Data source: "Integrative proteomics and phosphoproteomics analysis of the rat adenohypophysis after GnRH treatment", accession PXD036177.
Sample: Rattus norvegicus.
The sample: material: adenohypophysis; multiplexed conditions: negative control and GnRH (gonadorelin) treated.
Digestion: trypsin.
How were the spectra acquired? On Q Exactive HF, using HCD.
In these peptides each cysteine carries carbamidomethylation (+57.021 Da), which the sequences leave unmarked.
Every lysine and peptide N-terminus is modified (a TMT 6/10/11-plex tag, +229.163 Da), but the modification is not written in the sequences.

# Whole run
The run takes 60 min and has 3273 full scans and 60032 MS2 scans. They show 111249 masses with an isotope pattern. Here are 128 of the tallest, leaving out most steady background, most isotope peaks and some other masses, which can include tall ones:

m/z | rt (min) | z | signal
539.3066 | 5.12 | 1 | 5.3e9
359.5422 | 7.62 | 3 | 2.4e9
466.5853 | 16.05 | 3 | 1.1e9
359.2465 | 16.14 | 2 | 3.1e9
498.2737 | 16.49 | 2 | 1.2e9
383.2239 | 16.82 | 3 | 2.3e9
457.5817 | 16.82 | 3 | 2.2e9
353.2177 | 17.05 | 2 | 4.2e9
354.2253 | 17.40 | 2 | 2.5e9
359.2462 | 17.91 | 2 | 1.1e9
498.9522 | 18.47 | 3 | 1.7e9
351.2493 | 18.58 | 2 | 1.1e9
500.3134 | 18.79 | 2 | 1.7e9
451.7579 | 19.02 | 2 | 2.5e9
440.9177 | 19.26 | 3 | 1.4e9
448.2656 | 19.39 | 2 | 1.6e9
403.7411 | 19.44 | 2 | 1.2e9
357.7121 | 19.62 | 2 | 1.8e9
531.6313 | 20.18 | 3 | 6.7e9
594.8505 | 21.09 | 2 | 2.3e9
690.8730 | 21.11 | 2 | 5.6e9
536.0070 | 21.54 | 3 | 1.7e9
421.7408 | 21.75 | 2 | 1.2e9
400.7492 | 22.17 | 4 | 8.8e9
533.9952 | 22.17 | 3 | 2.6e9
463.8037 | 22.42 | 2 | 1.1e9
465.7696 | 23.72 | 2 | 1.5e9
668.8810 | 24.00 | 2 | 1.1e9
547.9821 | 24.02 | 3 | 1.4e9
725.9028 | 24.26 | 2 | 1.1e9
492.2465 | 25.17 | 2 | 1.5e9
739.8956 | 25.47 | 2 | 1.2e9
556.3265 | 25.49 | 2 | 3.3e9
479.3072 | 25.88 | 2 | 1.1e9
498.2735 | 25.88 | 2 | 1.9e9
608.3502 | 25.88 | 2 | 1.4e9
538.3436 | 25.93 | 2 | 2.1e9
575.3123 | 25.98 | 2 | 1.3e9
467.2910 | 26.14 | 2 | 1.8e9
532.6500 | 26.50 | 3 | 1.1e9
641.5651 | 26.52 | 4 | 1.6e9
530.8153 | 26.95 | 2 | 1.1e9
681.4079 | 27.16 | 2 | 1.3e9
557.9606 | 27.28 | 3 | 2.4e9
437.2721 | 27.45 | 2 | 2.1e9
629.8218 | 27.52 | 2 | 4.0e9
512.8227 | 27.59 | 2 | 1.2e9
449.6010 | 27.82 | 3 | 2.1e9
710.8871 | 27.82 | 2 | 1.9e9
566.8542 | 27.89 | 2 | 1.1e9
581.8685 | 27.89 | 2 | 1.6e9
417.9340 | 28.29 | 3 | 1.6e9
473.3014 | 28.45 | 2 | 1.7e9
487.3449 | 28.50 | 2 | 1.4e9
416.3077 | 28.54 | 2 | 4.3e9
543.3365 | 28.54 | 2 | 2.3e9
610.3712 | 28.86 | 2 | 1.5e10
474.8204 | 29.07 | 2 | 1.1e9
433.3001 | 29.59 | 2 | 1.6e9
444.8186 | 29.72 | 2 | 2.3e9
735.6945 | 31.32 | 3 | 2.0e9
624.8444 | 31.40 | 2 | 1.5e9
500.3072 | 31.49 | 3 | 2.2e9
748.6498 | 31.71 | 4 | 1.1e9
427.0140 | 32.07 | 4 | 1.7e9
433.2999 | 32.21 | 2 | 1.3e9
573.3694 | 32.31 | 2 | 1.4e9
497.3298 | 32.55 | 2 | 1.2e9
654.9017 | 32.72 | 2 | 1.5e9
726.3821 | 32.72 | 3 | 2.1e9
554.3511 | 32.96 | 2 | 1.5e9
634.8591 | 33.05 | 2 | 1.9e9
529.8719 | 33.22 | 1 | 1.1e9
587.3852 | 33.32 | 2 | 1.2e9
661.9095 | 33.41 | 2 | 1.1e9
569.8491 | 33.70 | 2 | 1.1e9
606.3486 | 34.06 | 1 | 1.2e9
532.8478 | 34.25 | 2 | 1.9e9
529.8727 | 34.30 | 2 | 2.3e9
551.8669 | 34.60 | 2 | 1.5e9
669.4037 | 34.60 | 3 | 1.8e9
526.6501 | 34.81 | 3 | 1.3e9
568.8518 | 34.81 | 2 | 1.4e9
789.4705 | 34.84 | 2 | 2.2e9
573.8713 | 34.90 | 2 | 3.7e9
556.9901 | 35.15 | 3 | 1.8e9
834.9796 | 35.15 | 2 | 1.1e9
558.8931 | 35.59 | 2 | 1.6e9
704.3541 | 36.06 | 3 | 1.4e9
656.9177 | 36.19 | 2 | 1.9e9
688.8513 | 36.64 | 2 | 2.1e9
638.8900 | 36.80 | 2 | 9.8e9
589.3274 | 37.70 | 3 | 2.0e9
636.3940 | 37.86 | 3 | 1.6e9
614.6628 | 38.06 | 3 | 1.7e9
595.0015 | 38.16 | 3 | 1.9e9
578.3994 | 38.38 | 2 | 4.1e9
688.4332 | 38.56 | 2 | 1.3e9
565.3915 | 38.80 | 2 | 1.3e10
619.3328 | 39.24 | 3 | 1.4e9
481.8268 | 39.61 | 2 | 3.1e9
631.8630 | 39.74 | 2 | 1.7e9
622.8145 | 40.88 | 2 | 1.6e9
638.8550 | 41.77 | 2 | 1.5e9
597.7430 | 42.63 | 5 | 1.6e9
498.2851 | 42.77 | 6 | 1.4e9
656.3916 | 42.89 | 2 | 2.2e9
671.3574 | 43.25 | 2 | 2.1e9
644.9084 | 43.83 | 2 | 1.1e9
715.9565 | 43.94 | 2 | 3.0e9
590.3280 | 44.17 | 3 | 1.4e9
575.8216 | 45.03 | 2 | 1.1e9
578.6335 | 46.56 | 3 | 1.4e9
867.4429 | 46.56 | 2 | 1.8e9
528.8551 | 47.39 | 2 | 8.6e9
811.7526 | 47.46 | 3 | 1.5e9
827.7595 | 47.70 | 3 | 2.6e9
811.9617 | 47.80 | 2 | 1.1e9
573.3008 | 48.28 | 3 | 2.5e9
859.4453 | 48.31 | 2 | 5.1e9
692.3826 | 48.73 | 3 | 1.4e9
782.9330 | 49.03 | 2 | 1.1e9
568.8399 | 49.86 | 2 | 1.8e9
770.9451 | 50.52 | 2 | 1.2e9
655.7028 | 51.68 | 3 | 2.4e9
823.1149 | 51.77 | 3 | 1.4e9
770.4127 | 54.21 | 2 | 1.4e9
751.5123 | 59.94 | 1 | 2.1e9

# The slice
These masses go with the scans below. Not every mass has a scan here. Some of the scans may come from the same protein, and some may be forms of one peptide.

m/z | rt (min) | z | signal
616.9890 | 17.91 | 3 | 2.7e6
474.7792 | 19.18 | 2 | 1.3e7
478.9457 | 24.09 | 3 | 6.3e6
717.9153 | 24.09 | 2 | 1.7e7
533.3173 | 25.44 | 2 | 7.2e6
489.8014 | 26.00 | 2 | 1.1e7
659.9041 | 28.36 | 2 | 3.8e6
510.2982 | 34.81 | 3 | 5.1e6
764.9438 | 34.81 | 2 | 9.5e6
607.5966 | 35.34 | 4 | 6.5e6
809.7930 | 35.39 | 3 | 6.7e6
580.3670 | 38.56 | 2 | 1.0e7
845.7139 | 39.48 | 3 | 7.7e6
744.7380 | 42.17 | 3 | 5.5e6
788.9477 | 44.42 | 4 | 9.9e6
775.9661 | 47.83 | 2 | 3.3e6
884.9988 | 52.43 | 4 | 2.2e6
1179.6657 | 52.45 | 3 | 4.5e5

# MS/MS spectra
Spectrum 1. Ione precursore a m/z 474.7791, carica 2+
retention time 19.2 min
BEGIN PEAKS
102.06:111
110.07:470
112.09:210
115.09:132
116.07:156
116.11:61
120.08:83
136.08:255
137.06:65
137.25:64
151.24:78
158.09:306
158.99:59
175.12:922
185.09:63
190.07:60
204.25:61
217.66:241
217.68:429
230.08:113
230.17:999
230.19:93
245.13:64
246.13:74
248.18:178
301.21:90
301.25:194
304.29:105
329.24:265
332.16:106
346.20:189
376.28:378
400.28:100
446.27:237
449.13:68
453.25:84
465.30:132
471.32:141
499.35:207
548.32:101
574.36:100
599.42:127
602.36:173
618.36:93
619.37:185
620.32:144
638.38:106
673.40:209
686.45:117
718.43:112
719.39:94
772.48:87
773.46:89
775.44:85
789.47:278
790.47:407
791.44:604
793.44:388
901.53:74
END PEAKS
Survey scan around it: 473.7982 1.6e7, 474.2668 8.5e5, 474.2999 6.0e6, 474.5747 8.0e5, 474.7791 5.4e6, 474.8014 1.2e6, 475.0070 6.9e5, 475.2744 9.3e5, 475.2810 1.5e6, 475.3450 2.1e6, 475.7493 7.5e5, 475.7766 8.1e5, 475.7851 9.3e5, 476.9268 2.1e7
Identified fragments: 112.09 (immonium R-NH3), 158.09 (y1-NH3), 175.12 (y1), 230.17 (tag ion), 301.25 (a1), 329.24 (b1), 400.28 (b2), 471.32 (b3), 574.36 (a4), 602.36 (b4), 620.32 (y6), 673.40 (b5)
Peptide call: VAAMATR (confidence 80%)
Source protein: F-box protein 10 (Fbxo10, A0ABK0LMG6), if the peptide is right

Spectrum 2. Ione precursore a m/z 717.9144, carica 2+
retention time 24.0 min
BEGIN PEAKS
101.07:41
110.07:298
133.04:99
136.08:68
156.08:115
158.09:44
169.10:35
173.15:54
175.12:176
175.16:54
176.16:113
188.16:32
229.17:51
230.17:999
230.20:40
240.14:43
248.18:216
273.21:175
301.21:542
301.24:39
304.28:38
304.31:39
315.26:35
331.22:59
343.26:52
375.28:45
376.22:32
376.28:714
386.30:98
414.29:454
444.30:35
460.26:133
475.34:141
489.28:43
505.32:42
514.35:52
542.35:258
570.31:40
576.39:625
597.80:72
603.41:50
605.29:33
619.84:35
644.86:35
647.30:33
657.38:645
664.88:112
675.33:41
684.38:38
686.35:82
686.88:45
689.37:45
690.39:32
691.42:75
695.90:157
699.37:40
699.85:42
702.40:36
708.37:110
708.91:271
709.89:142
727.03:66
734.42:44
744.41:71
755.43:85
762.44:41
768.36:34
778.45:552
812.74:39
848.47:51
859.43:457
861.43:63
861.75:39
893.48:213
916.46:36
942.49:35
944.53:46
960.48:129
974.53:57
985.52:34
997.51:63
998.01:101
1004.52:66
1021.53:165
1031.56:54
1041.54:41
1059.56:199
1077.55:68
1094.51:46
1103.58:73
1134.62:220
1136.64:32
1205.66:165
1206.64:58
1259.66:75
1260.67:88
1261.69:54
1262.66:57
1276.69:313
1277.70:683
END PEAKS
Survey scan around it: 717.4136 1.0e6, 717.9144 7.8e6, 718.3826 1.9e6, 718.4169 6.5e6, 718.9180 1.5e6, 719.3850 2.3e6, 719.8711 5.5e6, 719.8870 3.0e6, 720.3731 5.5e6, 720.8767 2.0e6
Identified fragments: 101.07 (immonium Q), 230.17 (tag ion), 273.21 (a1), 301.21 (b1), 376.28 (y1), 386.30 (a2), 414.29 (b2), 475.34 (y2), 514.35 (a3), 542.35 (b3), 576.39 (y3), 657.38 (b4), 691.42 (y4), 708.91 (precursor-H2O²⁺), 744.41 (b5), 778.45 (y5), 859.43 (b6), 893.48 (y6), 960.48 (b7), 1004.52 (y7-NH3), 1021.53 (y7), 1031.56 (a8), 1041.54 (b8-H2O), 1059.56 (b8), 1134.62 (y8)
Peptide call: ALQDSDTVK (confidence 99%)
Source protein: Torsin-1A-interacting protein 2 (Tor1aip2, Q6P752)

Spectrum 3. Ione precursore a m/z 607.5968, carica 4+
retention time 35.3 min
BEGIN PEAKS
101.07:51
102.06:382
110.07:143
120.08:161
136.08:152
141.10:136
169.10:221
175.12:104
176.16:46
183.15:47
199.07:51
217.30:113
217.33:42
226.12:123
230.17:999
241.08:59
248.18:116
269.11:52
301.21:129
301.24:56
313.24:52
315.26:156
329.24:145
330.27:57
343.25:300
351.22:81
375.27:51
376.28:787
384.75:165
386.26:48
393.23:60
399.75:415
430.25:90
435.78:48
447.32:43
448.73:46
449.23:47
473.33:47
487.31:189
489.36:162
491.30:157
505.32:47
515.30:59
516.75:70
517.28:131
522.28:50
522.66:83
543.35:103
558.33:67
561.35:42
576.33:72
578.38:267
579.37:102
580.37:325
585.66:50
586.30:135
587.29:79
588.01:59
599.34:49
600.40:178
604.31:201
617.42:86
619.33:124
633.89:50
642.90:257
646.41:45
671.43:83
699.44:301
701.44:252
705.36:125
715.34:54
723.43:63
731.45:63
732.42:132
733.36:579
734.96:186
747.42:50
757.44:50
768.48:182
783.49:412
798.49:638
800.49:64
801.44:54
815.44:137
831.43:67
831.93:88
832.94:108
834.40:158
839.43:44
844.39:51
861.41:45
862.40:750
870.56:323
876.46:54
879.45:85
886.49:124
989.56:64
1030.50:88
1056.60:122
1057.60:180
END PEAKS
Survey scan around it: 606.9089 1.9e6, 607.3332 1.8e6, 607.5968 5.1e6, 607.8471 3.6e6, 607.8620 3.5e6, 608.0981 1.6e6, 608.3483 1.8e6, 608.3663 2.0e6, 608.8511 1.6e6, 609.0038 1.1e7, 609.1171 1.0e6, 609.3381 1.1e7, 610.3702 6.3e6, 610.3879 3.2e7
Identified fragments: 102.06 (immonium E), 141.10 (int(PA-CO)), 169.10 (int(PA)), 230.17 (tag ion), 301.21 (b1), 351.22 (y4²⁺), 376.28 (y1), 399.75 (y5²⁺), 430.25 (b2), 487.31 (int(EK)), 491.30 (y2), 517.28 (b3), 522.66 (y10³⁺), 578.38 (y6²⁺), 586.30 (b4-H2O), 600.40 (int(LEK)), 633.89 (y7-H2O²⁺), 642.90 (y7²⁺), 671.43 (int(ALEK)), 699.44 (y8²⁺), 701.44 (y4), 705.36 (a5), 715.34 (b5-H2O), 733.36 (b5), 734.96 (y9²⁺), 768.48 (int(PALEK)), 783.49 (y10²⁺), 798.49 (y5), 815.44 (b11²⁺), 834.40 (a6), 844.39 (b6-H2O), 862.40 (b6), 1030.50 (b8)
Peptide call: AESSEEPALEKPPLDK (confidence 99%)
Source protein: Torsin-1A-interacting protein 2 (Tor1aip2, Q6P752)

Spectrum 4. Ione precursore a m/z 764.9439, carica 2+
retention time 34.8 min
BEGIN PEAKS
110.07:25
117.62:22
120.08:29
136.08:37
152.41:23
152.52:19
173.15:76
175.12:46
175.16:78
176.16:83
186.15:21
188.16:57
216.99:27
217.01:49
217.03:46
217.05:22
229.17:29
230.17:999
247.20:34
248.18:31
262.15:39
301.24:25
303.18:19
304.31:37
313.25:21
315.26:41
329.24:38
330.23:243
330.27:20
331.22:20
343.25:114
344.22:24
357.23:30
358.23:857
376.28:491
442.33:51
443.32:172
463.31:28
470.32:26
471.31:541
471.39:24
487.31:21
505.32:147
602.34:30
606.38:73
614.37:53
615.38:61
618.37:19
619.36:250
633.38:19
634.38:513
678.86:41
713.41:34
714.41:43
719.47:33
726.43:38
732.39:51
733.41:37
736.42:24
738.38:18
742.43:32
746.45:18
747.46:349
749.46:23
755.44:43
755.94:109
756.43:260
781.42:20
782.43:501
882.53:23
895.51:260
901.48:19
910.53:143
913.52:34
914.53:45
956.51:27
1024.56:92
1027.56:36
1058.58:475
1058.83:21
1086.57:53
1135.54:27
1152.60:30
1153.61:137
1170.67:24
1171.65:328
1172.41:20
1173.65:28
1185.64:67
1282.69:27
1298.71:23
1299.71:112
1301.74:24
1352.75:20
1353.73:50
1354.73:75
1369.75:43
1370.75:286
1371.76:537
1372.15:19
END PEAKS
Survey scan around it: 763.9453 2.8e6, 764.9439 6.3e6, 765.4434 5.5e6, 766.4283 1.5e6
Identified fragments: 136.08 (immonium Y), 230.17 (tag ion), 330.23 (a1), 358.23 (b1), 376.28 (y1), 443.32 (a2), 471.31 (b2), 487.31 (y2-H2O), 505.32 (y2), 602.34 (y3-NH3), 606.38 (a3), 619.36 (y3), 634.38 (b3), 719.47 (a4), 747.46 (b4), 755.94 (precursor-H2O²⁺), 756.43 (precursor-NH3²⁺), 782.43 (y4), 882.53 (a5), 895.51 (y5), 910.53 (b5), 1024.56 (b6), 1058.58 (y6), 1153.61 (b7), 1171.65 (y7)
Peptide call: QIYIYNEK (confidence 99%)
Source protein: Nuclear pore complex protein Nup93 (Nup93, Q66HC5)

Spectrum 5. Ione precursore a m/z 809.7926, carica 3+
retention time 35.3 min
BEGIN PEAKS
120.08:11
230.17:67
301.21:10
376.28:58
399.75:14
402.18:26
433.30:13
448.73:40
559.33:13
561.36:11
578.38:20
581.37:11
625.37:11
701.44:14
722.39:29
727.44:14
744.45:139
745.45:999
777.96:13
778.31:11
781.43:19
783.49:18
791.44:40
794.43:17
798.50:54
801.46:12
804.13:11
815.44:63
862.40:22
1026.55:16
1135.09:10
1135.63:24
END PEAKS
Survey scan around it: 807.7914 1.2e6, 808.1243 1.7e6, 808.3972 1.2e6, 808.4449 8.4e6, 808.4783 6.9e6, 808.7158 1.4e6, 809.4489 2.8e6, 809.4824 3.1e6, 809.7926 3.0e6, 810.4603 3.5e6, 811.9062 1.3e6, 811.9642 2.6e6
Same neutral mass as scan 3, at another charge and at about the same time. The peaks in common include that scan's b6, b11²⁺, y1, y4, y5, y5²⁺, y6²⁺ and y10²⁺.
Identified fragments: 230.17 (tag ion), 301.21 (b1), 376.28 (y1), 399.75 (y5²⁺), 578.38 (y6²⁺), 701.44 (y4), 783.49 (y10²⁺), 798.50 (y5), 804.13 (precursor-NH3³⁺), 815.44 (b11²⁺), 862.40 (b6), 1026.55 (b15²⁺)
Peptide call: AESSEEPALEKPPLDK (confidence 90%)
Source protein: Torsin-1A-interacting protein 2 (Tor1aip2, Q6P752)

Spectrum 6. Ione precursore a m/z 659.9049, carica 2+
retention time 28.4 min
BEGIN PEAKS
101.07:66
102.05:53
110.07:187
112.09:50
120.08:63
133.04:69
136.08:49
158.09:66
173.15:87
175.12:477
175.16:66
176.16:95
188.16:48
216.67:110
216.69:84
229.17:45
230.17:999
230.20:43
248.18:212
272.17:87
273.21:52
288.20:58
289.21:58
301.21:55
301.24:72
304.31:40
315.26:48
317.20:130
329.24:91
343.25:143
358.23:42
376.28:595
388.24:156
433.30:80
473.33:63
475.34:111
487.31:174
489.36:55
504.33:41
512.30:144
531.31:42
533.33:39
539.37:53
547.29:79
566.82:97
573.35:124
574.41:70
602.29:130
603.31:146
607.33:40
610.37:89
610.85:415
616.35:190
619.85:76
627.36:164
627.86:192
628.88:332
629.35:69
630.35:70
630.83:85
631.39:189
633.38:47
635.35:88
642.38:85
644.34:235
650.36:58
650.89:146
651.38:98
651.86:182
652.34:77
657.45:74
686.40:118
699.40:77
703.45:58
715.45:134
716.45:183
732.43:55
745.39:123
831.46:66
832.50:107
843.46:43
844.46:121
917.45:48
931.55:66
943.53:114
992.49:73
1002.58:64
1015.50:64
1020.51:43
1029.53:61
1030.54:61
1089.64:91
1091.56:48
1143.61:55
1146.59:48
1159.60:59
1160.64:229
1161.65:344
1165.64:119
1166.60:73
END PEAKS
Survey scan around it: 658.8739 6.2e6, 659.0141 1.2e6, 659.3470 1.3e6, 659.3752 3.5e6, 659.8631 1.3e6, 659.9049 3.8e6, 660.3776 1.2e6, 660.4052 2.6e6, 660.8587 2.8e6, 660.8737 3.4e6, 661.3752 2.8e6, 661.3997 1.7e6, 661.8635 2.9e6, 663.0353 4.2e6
Identified fragments: 102.05 (immonium E), 230.17 (tag ion), 289.21 (a1), 317.20 (b1), 376.28 (y1), 388.24 (b2), 475.34 (y2), 487.31 (b3), 574.41 (y3), 616.35 (b4), 650.89 (precursor-H2O²⁺), 703.45 (y4), 745.39 (b5), 832.50 (y5), 844.46 (b6), 943.53 (b7)
Peptide call: SAVEEVVK (confidence 99%)
Source protein: E3 ubiquitin protein ligase (Rnf20, D3ZYQ9)

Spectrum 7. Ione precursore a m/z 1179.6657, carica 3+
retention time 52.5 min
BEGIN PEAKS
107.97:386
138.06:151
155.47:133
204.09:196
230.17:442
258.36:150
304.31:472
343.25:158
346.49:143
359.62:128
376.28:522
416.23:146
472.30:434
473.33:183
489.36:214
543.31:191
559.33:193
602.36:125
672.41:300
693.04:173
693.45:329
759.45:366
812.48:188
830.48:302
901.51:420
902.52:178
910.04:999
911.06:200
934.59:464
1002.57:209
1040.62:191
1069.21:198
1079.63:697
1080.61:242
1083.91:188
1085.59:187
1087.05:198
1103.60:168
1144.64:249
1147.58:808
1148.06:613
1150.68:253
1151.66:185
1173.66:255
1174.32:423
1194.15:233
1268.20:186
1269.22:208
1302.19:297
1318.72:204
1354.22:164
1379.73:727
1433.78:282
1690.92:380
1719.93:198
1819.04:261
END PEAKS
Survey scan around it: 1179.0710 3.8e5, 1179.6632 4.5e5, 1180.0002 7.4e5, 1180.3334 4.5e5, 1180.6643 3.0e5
Identified fragments: 230.17 (tag ion), 343.25 (b1), 376.28 (y1), 472.30 (b2), 489.36 (y2), 559.33 (b3), 672.41 (b4), 693.45 (y4), 759.45 (b5), 812.48 (b6-H2O), 830.48 (b6), 901.51 (b7), 910.04 (y12²⁺), 934.59 (y6), 1002.57 (b8), 1079.63 (y15²⁺), 1085.59 (b9-H2O), 1103.60 (b9), 1150.68 (y8), 1173.66 (precursor-H2O³⁺), 1194.15 (b18²⁺), 1268.20 (y18²⁺), 1302.19 (b20²⁺), 1318.72 (y19²⁺), 1379.73 (b11), 1819.04 (y12)
Peptide call: LESLSAATTFEPLEPVKDTDIQGFLK (confidence 99%)
Source protein: Nuclear pore complex protein Nup93 (Nup93, Q66HC5)

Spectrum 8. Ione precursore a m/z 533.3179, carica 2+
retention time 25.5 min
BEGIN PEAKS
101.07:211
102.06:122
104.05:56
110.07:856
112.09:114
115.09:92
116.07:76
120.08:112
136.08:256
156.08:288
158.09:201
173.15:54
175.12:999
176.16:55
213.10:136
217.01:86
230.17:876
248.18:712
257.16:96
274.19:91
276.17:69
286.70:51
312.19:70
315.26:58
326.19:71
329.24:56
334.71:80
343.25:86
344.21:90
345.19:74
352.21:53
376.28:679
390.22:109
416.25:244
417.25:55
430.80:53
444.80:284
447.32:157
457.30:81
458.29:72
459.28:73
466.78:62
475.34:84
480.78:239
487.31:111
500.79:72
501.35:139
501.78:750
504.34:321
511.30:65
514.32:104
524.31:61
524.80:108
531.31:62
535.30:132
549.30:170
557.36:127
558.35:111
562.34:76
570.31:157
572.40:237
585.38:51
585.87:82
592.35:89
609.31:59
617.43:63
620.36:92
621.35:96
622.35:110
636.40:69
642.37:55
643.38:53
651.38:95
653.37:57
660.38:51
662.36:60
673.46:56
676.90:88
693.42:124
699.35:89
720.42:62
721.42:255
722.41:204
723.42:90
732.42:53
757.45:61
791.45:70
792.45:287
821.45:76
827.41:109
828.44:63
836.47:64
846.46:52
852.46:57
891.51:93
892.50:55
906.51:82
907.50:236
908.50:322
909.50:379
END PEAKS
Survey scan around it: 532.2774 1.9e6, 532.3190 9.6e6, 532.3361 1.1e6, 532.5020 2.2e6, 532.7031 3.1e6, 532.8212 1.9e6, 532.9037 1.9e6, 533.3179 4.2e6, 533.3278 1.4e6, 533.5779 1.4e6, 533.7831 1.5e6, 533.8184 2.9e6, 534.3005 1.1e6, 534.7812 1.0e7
Identified fragments: 112.09 (immonium R-NH3), 136.08 (immonium Y), 158.09 (y1-NH3), 175.12 (y1), 230.17 (tag ion), 257.16 (y2-NH3), 274.19 (y2), 344.21 (b1), 457.30 (b2), 524.31 (precursor-H2O²⁺), 524.80 (precursor-NH3²⁺), 558.35 (b3), 693.42 (a4), 721.42 (b4), 722.41 (y6), 792.45 (b5), 891.51 (b6)
Peptide call: NLTYAVR (confidence 95%)
Source protein: F-box protein 10 (Fbxo10, A0ABK0LMG6)

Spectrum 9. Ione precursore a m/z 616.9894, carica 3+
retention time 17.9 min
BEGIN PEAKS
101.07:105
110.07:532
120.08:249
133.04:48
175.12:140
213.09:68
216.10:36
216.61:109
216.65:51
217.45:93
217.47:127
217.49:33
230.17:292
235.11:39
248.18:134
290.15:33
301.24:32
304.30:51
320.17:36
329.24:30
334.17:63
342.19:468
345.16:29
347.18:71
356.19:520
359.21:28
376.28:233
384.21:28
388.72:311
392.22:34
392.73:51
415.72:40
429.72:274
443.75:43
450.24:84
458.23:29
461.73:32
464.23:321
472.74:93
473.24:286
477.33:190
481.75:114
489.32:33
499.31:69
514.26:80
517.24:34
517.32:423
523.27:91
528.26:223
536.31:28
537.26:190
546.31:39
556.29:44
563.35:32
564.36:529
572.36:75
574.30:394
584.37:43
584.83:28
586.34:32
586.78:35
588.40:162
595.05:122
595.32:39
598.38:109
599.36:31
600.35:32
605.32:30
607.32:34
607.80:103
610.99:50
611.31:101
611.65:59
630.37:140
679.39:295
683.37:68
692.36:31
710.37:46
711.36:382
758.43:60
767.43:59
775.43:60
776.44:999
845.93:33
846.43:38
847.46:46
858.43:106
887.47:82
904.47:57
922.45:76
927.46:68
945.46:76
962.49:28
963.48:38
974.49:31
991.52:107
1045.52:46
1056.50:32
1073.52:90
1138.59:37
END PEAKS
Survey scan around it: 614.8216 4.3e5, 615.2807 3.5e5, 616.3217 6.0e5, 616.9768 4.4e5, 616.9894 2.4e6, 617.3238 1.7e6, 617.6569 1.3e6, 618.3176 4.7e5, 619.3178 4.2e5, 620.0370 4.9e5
Identified fragments: 101.07 (immonium Q), 110.07 (immonium H), 120.08 (immonium F), 213.09 (int(PN[Deamidated])), 216.10 (int(NT)), 230.17 (tag ion), 235.11 (int(FS)), 347.18 (b4-H2O²⁺), 356.19 (b4²⁺), 359.21 (b1), 376.28 (y1), 388.72 (y5²⁺), 429.72 (b5²⁺), 443.75 (y6-H2O²⁺), 464.23 (b6-H2O²⁺), 473.24 (b6²⁺), 477.33 (y2), 528.26 (b7-H2O²⁺), 537.26 (b7²⁺), 546.31 (a3), 556.29 (b3-H2O), 564.36 (y3), 574.30 (b3), 610.99 (precursor-H2O³⁺), 611.31 (precursor-NH3³⁺), 679.39 (y4), 683.37 (a4), 711.36 (b4), 758.43 (y5-H2O), 776.44 (y5), 858.43 (b5), 887.47 (y6-NH3), 927.46 (b6-H2O), 945.46 (b6), 974.49 (y7-NH3), 991.52 (y7), 1056.50 (b7-NH3), 1073.52 (b7), 1138.59 (y8)
Peptide call: ENTHFSQPN[Deamidated]STK (confidence 99%)
Source protein: Fragile X messenger ribonucleoprotein 1 (Fmr1, Q80WE1)

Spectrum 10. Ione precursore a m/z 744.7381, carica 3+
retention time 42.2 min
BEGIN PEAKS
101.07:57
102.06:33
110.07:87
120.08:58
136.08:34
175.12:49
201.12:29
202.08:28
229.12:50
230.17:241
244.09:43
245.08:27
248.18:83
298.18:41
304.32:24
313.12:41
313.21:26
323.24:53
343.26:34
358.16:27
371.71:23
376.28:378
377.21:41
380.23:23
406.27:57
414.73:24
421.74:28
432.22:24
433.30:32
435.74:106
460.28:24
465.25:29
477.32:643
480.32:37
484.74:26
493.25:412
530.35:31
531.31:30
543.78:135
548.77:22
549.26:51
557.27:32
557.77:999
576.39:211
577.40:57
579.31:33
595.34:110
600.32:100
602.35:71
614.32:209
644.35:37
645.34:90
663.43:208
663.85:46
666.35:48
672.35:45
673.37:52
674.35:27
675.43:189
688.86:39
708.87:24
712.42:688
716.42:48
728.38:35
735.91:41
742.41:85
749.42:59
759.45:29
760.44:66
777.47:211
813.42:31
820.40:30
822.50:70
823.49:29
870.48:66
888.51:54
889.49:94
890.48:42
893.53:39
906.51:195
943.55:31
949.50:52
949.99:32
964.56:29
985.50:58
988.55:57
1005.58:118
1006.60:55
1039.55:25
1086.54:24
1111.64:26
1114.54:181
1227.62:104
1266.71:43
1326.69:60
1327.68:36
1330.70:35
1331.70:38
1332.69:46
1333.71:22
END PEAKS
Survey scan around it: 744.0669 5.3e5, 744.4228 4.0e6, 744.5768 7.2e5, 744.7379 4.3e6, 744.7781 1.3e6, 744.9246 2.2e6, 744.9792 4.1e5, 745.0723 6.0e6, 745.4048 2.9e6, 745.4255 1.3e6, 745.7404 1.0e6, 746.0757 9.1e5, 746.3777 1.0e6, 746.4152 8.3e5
Identified fragments: 101.07 (immonium Q), 102.06 (immonium E), 110.07 (immonium H), 120.08 (immonium F), 201.12 (int(VT)), 202.08 (int(NS)), 229.12 (int(VE)), 230.17 (tag ion), 244.09 (int(QD)), 245.08 (int(DE)), 298.18 (b3²⁺), 343.26 (b1), 358.16 (int(DEI)), 371.71 (b4²⁺), 376.28 (y1), 435.74 (b5²⁺), 477.32 (y2), 480.32 (b2), 484.74 (b6-NH3²⁺), 493.25 (b6²⁺), 548.77 (b7-H2O²⁺), 549.26 (b7-NH3²⁺), 557.77 (b7²⁺), 576.39 (y3), 595.34 (b3), 614.32 (b8²⁺), 663.43 (y4), 663.85 (b9²⁺), 728.38 (b10²⁺), 742.41 (b4), 759.45 (y5-H2O), 760.44 (y5-NH3), 777.47 (y5), 820.40 (b12-NH3²⁺), 870.48 (b5), 888.51 (y6-H2O), 889.49 (y6-NH3), 906.51 (y6), 985.50 (b6), 988.55 (y7-NH3), 1005.58 (y7), 1114.54 (b7), 1227.62 (b8), 1326.69 (b9)
Peptide call: LHDFQDEIVENSVTK (confidence 99%)
Source protein: E3 ubiquitin protein ligase (Rnf20, D3ZYQ9)
Further peaks fit a co-eluting peptide: M[Oxidation]FAAFPTTK/2 at m/z 744.42, with 666.35 (b4), 675.43 (y4), 813.42 (b5), 893.53 (y6), 964.56 (y7), 1111.64 (y8)

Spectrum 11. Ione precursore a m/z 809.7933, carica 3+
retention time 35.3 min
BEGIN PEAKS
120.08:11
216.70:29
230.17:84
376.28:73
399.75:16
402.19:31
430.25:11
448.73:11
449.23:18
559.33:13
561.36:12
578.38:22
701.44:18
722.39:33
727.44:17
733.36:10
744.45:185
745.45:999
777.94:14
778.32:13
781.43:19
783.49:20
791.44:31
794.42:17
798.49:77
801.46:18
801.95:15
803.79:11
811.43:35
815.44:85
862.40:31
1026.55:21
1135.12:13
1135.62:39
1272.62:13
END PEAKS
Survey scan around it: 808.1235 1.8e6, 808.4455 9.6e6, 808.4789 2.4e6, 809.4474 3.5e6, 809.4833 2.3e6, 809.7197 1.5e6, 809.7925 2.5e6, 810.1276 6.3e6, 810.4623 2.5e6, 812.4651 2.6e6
Same neutral mass as scan 3, in a different charge state and at about the same time. The peaks in common include that scan's b6, b11²⁺, y1, y4, y5, y5²⁺, y6²⁺ and y10²⁺.
Identified fragments: 230.17 (tag ion), 376.28 (y1), 399.75 (y5²⁺), 430.25 (b2), 578.38 (y6²⁺), 701.44 (y4), 733.36 (b5), 783.49 (y10²⁺), 798.49 (y5), 803.79 (precursor-H2O³⁺), 815.44 (b11²⁺), 862.40 (b6), 1026.55 (b15²⁺), 1272.62 (b10)
Peptide call: AESSEEPALEKPPLDK (confidence 90%)
Source protein: Torsin-1A-interacting protein 2 (Tor1aip2, Q6P752)

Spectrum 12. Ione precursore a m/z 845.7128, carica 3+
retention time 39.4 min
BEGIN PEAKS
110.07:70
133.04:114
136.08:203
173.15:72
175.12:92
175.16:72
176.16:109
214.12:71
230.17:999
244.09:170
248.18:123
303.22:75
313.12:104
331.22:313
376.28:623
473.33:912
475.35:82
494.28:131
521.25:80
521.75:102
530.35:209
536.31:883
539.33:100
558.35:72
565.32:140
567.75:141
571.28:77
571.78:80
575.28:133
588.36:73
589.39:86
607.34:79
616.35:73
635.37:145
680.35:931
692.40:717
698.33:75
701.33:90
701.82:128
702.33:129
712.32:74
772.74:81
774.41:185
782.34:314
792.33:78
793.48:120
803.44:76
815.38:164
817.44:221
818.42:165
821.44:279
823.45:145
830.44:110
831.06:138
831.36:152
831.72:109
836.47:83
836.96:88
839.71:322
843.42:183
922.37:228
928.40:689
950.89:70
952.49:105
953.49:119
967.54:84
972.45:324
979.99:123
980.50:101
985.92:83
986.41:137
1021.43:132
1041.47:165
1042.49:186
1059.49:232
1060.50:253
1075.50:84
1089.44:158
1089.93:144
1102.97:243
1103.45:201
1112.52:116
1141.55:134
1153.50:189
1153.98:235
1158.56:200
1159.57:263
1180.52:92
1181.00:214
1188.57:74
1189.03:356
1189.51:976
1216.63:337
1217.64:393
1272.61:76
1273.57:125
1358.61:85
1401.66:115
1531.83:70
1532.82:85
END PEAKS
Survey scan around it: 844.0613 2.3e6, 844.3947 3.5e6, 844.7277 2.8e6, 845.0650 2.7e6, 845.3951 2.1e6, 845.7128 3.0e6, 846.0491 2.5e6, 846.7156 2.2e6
Identified fragments: 133.04 (immonium C(cam)), 136.08 (immonium Y), 230.17 (tag ion), 303.22 (a1), 331.22 (b1), 376.28 (y1), 494.28 (b2), 536.31 (y2), 565.32 (b3), 635.37 (y3), 680.35 (b4), 692.40 (y4), 782.34 (y11²⁺), 803.44 (y5-H2O), 821.44 (y5), 839.71 (precursor-H2O³⁺), 843.42 (b5), 928.40 (y13²⁺), 952.49 (y6), 972.45 (b6), 985.92 (y14²⁺), 1021.43 (y15²⁺), 1041.47 (b7-H2O), 1042.49 (b7-H2O M+1), 1059.49 (b7), 1060.50 (b7 M+1), 1102.97 (y16²⁺), 1112.52 (y7), 1158.56 (b8), 1159.57 (b8 M+1), 1272.61 (b9)
Peptide call: TYADYESVNECMEGVCK + a sodium ion in place of a proton (+21.982 Da) (site open) (confidence 90%)
Source protein: Enhancer of rudimentary homolog (Erh, A0A8I6GLN9)

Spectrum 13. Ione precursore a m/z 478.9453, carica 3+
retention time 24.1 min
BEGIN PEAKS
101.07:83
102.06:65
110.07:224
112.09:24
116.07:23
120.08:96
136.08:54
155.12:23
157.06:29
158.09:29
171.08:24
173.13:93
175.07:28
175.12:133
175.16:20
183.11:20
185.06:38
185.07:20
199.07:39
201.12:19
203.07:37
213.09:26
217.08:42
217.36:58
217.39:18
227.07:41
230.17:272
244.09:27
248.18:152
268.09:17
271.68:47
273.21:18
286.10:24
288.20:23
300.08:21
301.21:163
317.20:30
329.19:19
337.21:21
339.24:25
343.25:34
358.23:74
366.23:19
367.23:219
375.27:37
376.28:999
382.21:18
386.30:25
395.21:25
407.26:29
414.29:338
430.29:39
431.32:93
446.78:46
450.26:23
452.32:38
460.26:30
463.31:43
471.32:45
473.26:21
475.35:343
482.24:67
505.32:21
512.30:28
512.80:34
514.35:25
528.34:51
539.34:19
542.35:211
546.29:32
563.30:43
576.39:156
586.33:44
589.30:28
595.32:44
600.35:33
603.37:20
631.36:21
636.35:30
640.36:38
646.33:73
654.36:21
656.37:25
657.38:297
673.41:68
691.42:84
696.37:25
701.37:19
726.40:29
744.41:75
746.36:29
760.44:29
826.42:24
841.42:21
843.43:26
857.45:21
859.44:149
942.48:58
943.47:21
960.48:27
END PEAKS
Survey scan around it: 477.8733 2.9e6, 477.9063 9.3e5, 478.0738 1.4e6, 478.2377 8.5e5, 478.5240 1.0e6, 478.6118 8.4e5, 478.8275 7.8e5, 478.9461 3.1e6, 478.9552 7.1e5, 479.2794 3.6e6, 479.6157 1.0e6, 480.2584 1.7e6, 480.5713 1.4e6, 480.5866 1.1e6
The same neutral mass as scan 2, at another charge and at about the same time. Recurring here: scan 2's b4, b5, b6, b7, y1, y2, y3 and y4.
Identified fragments: 101.07 (immonium Q), 173.13 (int(TV-CO)), 175.07 (int(DS-CO)), 183.11 (int(TV-H2O)), 185.06 (int(DS-H2O)), 199.07 (int(DT-H2O)), 201.12 (int(TV)), 203.07 (int(DS)), 217.08 (int(DT)), 230.17 (tag ion), 244.09 (int(QD)), 273.21 (a1), 301.21 (b1), 337.21 (y4-H2O²⁺), 376.28 (y1), 386.30 (a2), 414.29 (b2), 475.35 (y2), 514.35 (a3), 542.35 (b3), 576.39 (y3), 640.36 (b4-NH3), 657.38 (b4), 673.41 (y4-H2O), 691.42 (y4), 726.40 (b5-H2O), 744.41 (b5), 760.44 (y5-H2O), 841.42 (b6-H2O), 859.44 (b6), 942.48 (b7-H2O), 960.48 (b7)
Peptide call: ALQDSDTVK (confidence 99%)
Source protein: Torsin-1A-interacting protein 2 (Tor1aip2, Q6P752)

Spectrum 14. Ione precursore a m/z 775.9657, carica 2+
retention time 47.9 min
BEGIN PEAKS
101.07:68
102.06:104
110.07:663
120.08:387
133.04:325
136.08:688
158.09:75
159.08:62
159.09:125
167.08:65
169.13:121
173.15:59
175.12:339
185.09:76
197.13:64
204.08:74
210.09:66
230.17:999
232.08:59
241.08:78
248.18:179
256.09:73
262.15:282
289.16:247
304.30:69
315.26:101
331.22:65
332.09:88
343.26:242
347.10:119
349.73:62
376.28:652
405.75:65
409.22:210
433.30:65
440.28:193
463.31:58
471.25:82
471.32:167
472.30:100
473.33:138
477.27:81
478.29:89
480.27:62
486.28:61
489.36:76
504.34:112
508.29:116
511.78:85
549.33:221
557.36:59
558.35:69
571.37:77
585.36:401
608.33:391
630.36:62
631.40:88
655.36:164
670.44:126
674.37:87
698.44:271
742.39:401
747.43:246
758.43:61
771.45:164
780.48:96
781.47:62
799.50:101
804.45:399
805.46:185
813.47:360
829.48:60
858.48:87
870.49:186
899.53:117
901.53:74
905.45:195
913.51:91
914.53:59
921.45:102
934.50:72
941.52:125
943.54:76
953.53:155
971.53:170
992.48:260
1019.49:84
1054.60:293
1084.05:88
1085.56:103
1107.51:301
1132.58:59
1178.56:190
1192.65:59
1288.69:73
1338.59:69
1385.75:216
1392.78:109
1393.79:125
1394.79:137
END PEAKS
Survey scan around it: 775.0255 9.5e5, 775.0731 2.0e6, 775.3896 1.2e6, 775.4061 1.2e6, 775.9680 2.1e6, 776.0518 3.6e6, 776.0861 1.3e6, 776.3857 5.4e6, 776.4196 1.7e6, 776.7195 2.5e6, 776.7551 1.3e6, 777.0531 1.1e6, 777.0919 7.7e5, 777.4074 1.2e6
Identified fragments: 101.07 (immonium Q), 102.06 (immonium E), 136.08 (immonium Y), 230.17 (tag ion), 315.26 (a1), 343.26 (b1), 376.28 (y1), 472.30 (b2), 504.34 (y2), 771.45 (b5), 780.48 (y4), 934.50 (b6)
Peptide call: LEALDYLQK (confidence 90%)
Source protein: PHD finger protein 20-like protein 1 (Phf20l1, Q4V9H5)

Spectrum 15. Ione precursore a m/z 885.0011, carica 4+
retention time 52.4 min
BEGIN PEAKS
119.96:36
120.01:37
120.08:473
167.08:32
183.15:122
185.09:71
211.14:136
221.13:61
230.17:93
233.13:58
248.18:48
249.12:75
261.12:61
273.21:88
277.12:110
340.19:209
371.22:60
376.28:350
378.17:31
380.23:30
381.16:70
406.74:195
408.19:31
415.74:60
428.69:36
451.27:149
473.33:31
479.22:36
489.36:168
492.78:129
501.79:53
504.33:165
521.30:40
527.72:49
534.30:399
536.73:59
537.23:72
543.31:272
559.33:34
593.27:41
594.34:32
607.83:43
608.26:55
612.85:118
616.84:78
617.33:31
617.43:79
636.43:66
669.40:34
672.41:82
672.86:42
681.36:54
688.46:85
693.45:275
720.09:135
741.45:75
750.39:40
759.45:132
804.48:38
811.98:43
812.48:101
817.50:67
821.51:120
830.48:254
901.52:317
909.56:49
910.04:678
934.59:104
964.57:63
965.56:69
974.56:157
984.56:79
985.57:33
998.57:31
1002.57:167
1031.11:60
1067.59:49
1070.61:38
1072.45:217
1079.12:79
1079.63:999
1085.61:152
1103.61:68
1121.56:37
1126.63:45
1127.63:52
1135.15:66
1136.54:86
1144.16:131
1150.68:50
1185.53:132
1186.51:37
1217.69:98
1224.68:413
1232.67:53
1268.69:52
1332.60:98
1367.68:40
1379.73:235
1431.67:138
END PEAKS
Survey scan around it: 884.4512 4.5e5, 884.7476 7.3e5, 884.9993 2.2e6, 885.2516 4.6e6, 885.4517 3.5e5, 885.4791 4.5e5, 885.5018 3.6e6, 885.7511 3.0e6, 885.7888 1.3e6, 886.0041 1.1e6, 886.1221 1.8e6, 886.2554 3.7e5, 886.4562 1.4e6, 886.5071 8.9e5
Same neutral mass as scan 7, in a different charge state and at about the same time. Recurring here: that scan's b11, y1, y2, y4, y6, y8, y12²⁺ and y15²⁺.
Identified fragments: 120.08 (immonium F), 183.15 (int(PL-CO)), 211.14 (int(PL)), 221.13 (int(TF-CO)), 230.17 (tag ion), 249.12 (int(TF)), 277.12 (int(FE)), 340.19 (int(EPL)), 376.28 (y1), 378.17 (int(TFE)), 479.22 (int(TTFE)), 489.36 (y2), 559.33 (b3), 636.43 (y3), 693.45 (y4), 720.09 (y15³⁺), 759.45 (b5), 804.48 (y5-NH3), 811.98 (y10²⁺), 812.48 (b6-H2O), 821.51 (y5), 830.48 (b6), 901.52 (b7), 910.04 (y12²⁺), 934.59 (y6), 965.56 (y13-H2O²⁺), 974.56 (y13²⁺), 984.56 (b8-H2O), 1002.57 (b8), 1031.11 (y14²⁺), 1079.63 (y15²⁺), 1085.61 (b9-H2O), 1103.61 (b9), 1127.63 (b17-H2O²⁺), 1135.15 (y16-H2O²⁺), 1144.16 (y16²⁺), 1150.68 (y8), 1217.69 (y17²⁺), 1232.67 (b10-H2O), 1379.73 (b11)
Peptide call: LESLSAATTFEPLEPVKDTDIQGFLK (confidence 99%)
Source protein: Nuclear pore complex protein Nup93 (Nup93, Q66HC5)

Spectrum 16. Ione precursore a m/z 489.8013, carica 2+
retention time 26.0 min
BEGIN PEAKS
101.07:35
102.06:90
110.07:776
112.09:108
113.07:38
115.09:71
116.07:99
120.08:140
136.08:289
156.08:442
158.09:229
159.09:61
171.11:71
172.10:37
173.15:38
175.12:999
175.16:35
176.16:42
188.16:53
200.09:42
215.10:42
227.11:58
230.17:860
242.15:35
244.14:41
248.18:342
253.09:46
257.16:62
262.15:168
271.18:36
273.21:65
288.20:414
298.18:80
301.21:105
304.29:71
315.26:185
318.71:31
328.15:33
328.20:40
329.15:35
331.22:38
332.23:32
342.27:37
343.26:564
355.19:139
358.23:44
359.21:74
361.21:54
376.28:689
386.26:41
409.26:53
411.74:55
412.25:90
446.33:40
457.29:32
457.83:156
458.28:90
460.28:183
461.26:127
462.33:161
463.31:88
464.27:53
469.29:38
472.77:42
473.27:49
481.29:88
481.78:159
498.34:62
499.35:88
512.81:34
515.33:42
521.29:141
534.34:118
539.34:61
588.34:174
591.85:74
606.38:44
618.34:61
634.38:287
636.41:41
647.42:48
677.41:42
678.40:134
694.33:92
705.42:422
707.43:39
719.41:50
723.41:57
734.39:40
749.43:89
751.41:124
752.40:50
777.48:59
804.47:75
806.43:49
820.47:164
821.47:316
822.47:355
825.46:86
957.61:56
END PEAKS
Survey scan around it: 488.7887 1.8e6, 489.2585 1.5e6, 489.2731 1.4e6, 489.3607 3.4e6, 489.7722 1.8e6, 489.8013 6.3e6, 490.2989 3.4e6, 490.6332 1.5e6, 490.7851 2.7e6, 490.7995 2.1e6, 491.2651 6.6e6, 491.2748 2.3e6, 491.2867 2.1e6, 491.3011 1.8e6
Identified fragments: 112.09 (immonium R-NH3), 136.08 (immonium Y), 158.09 (y1-NH3), 175.12 (y1), 230.17 (tag ion), 242.15 (int(GIA)), 257.16 (y2-NH3), 273.21 (a1), 301.21 (b1), 328.20 (y3-NH3), 464.27 (b2), 481.29 (precursor-NH3²⁺), 515.33 (y5), 521.29 (b3), 606.38 (a4), 634.38 (b4), 678.40 (y6), 705.42 (b5)
Peptide call: AYGIAVR (confidence 95%)
Source protein: F-box protein 10 (Fbxo10, A0ABK0LMG6)

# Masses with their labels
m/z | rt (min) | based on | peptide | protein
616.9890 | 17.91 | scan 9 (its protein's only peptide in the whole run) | ENTHFSQPN[Deamidated]STK | Fmr1 (rests on one peptide)
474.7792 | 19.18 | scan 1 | VAAMATR (uncertain) | Fbxo10, if the peptide is right
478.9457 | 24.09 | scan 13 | ALQDSDTVK | Tor1aip2
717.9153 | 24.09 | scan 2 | ALQDSDTVK | Tor1aip2
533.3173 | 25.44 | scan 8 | NLTYAVR | Fbxo10
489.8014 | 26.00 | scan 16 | AYGIAVR | Fbxo10
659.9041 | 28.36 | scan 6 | SAVEEVVK | Rnf20
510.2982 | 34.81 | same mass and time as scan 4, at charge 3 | QIYIYNEK | Nup93
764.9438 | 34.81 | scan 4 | QIYIYNEK | Nup93
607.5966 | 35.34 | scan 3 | AESSEEPALEKPPLDK | Tor1aip2
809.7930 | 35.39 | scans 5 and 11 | AESSEEPALEKPPLDK | Tor1aip2
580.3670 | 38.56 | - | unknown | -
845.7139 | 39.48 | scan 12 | TYADYESVNECMEGVCK with a sodium ion in place of a proton (+21.982 Da); the site is not settled | Erh
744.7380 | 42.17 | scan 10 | LHDFQDEIVENSVTK | Rnf20
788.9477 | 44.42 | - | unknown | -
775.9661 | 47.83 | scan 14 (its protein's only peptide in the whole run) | LEALDYLQK | Phf20l1 (rests on one peptide)
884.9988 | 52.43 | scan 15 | LESLSAATTFEPLEPVKDTDIQGFLK | Nup93
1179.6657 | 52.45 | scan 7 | LESLSAATTFEPLEPVKDTDIQGFLK | Nup93

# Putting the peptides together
- Scans 2, 3, 5, 11 and 13: 2 peptides of Torsin-1A-interacting protein 2 (Tor1aip2, Q6P752). These scans cover residues 81-96 and 444-452 of its 578 residues.
- Scans 4, 7 and 15: 2 peptides of Nuclear pore complex protein Nup93 (Nup93, Q66HC5). These scans cover residues 78-103 and 188-195 of its 819 residues.
- Scans 6 and 10: 2 peptides of E3 ubiquitin protein ligase (Rnf20, D3ZYQ9). These scans cover residues 369-376 and 856-870 of its 973 residues.
- Scans 8 and 16: 2 peptides of F-box protein 10 (Fbxo10, A0ABK0LMG6). These scans cover residues 489-495 and 875-881 of its 982 residues. Scan 1 may belong here too.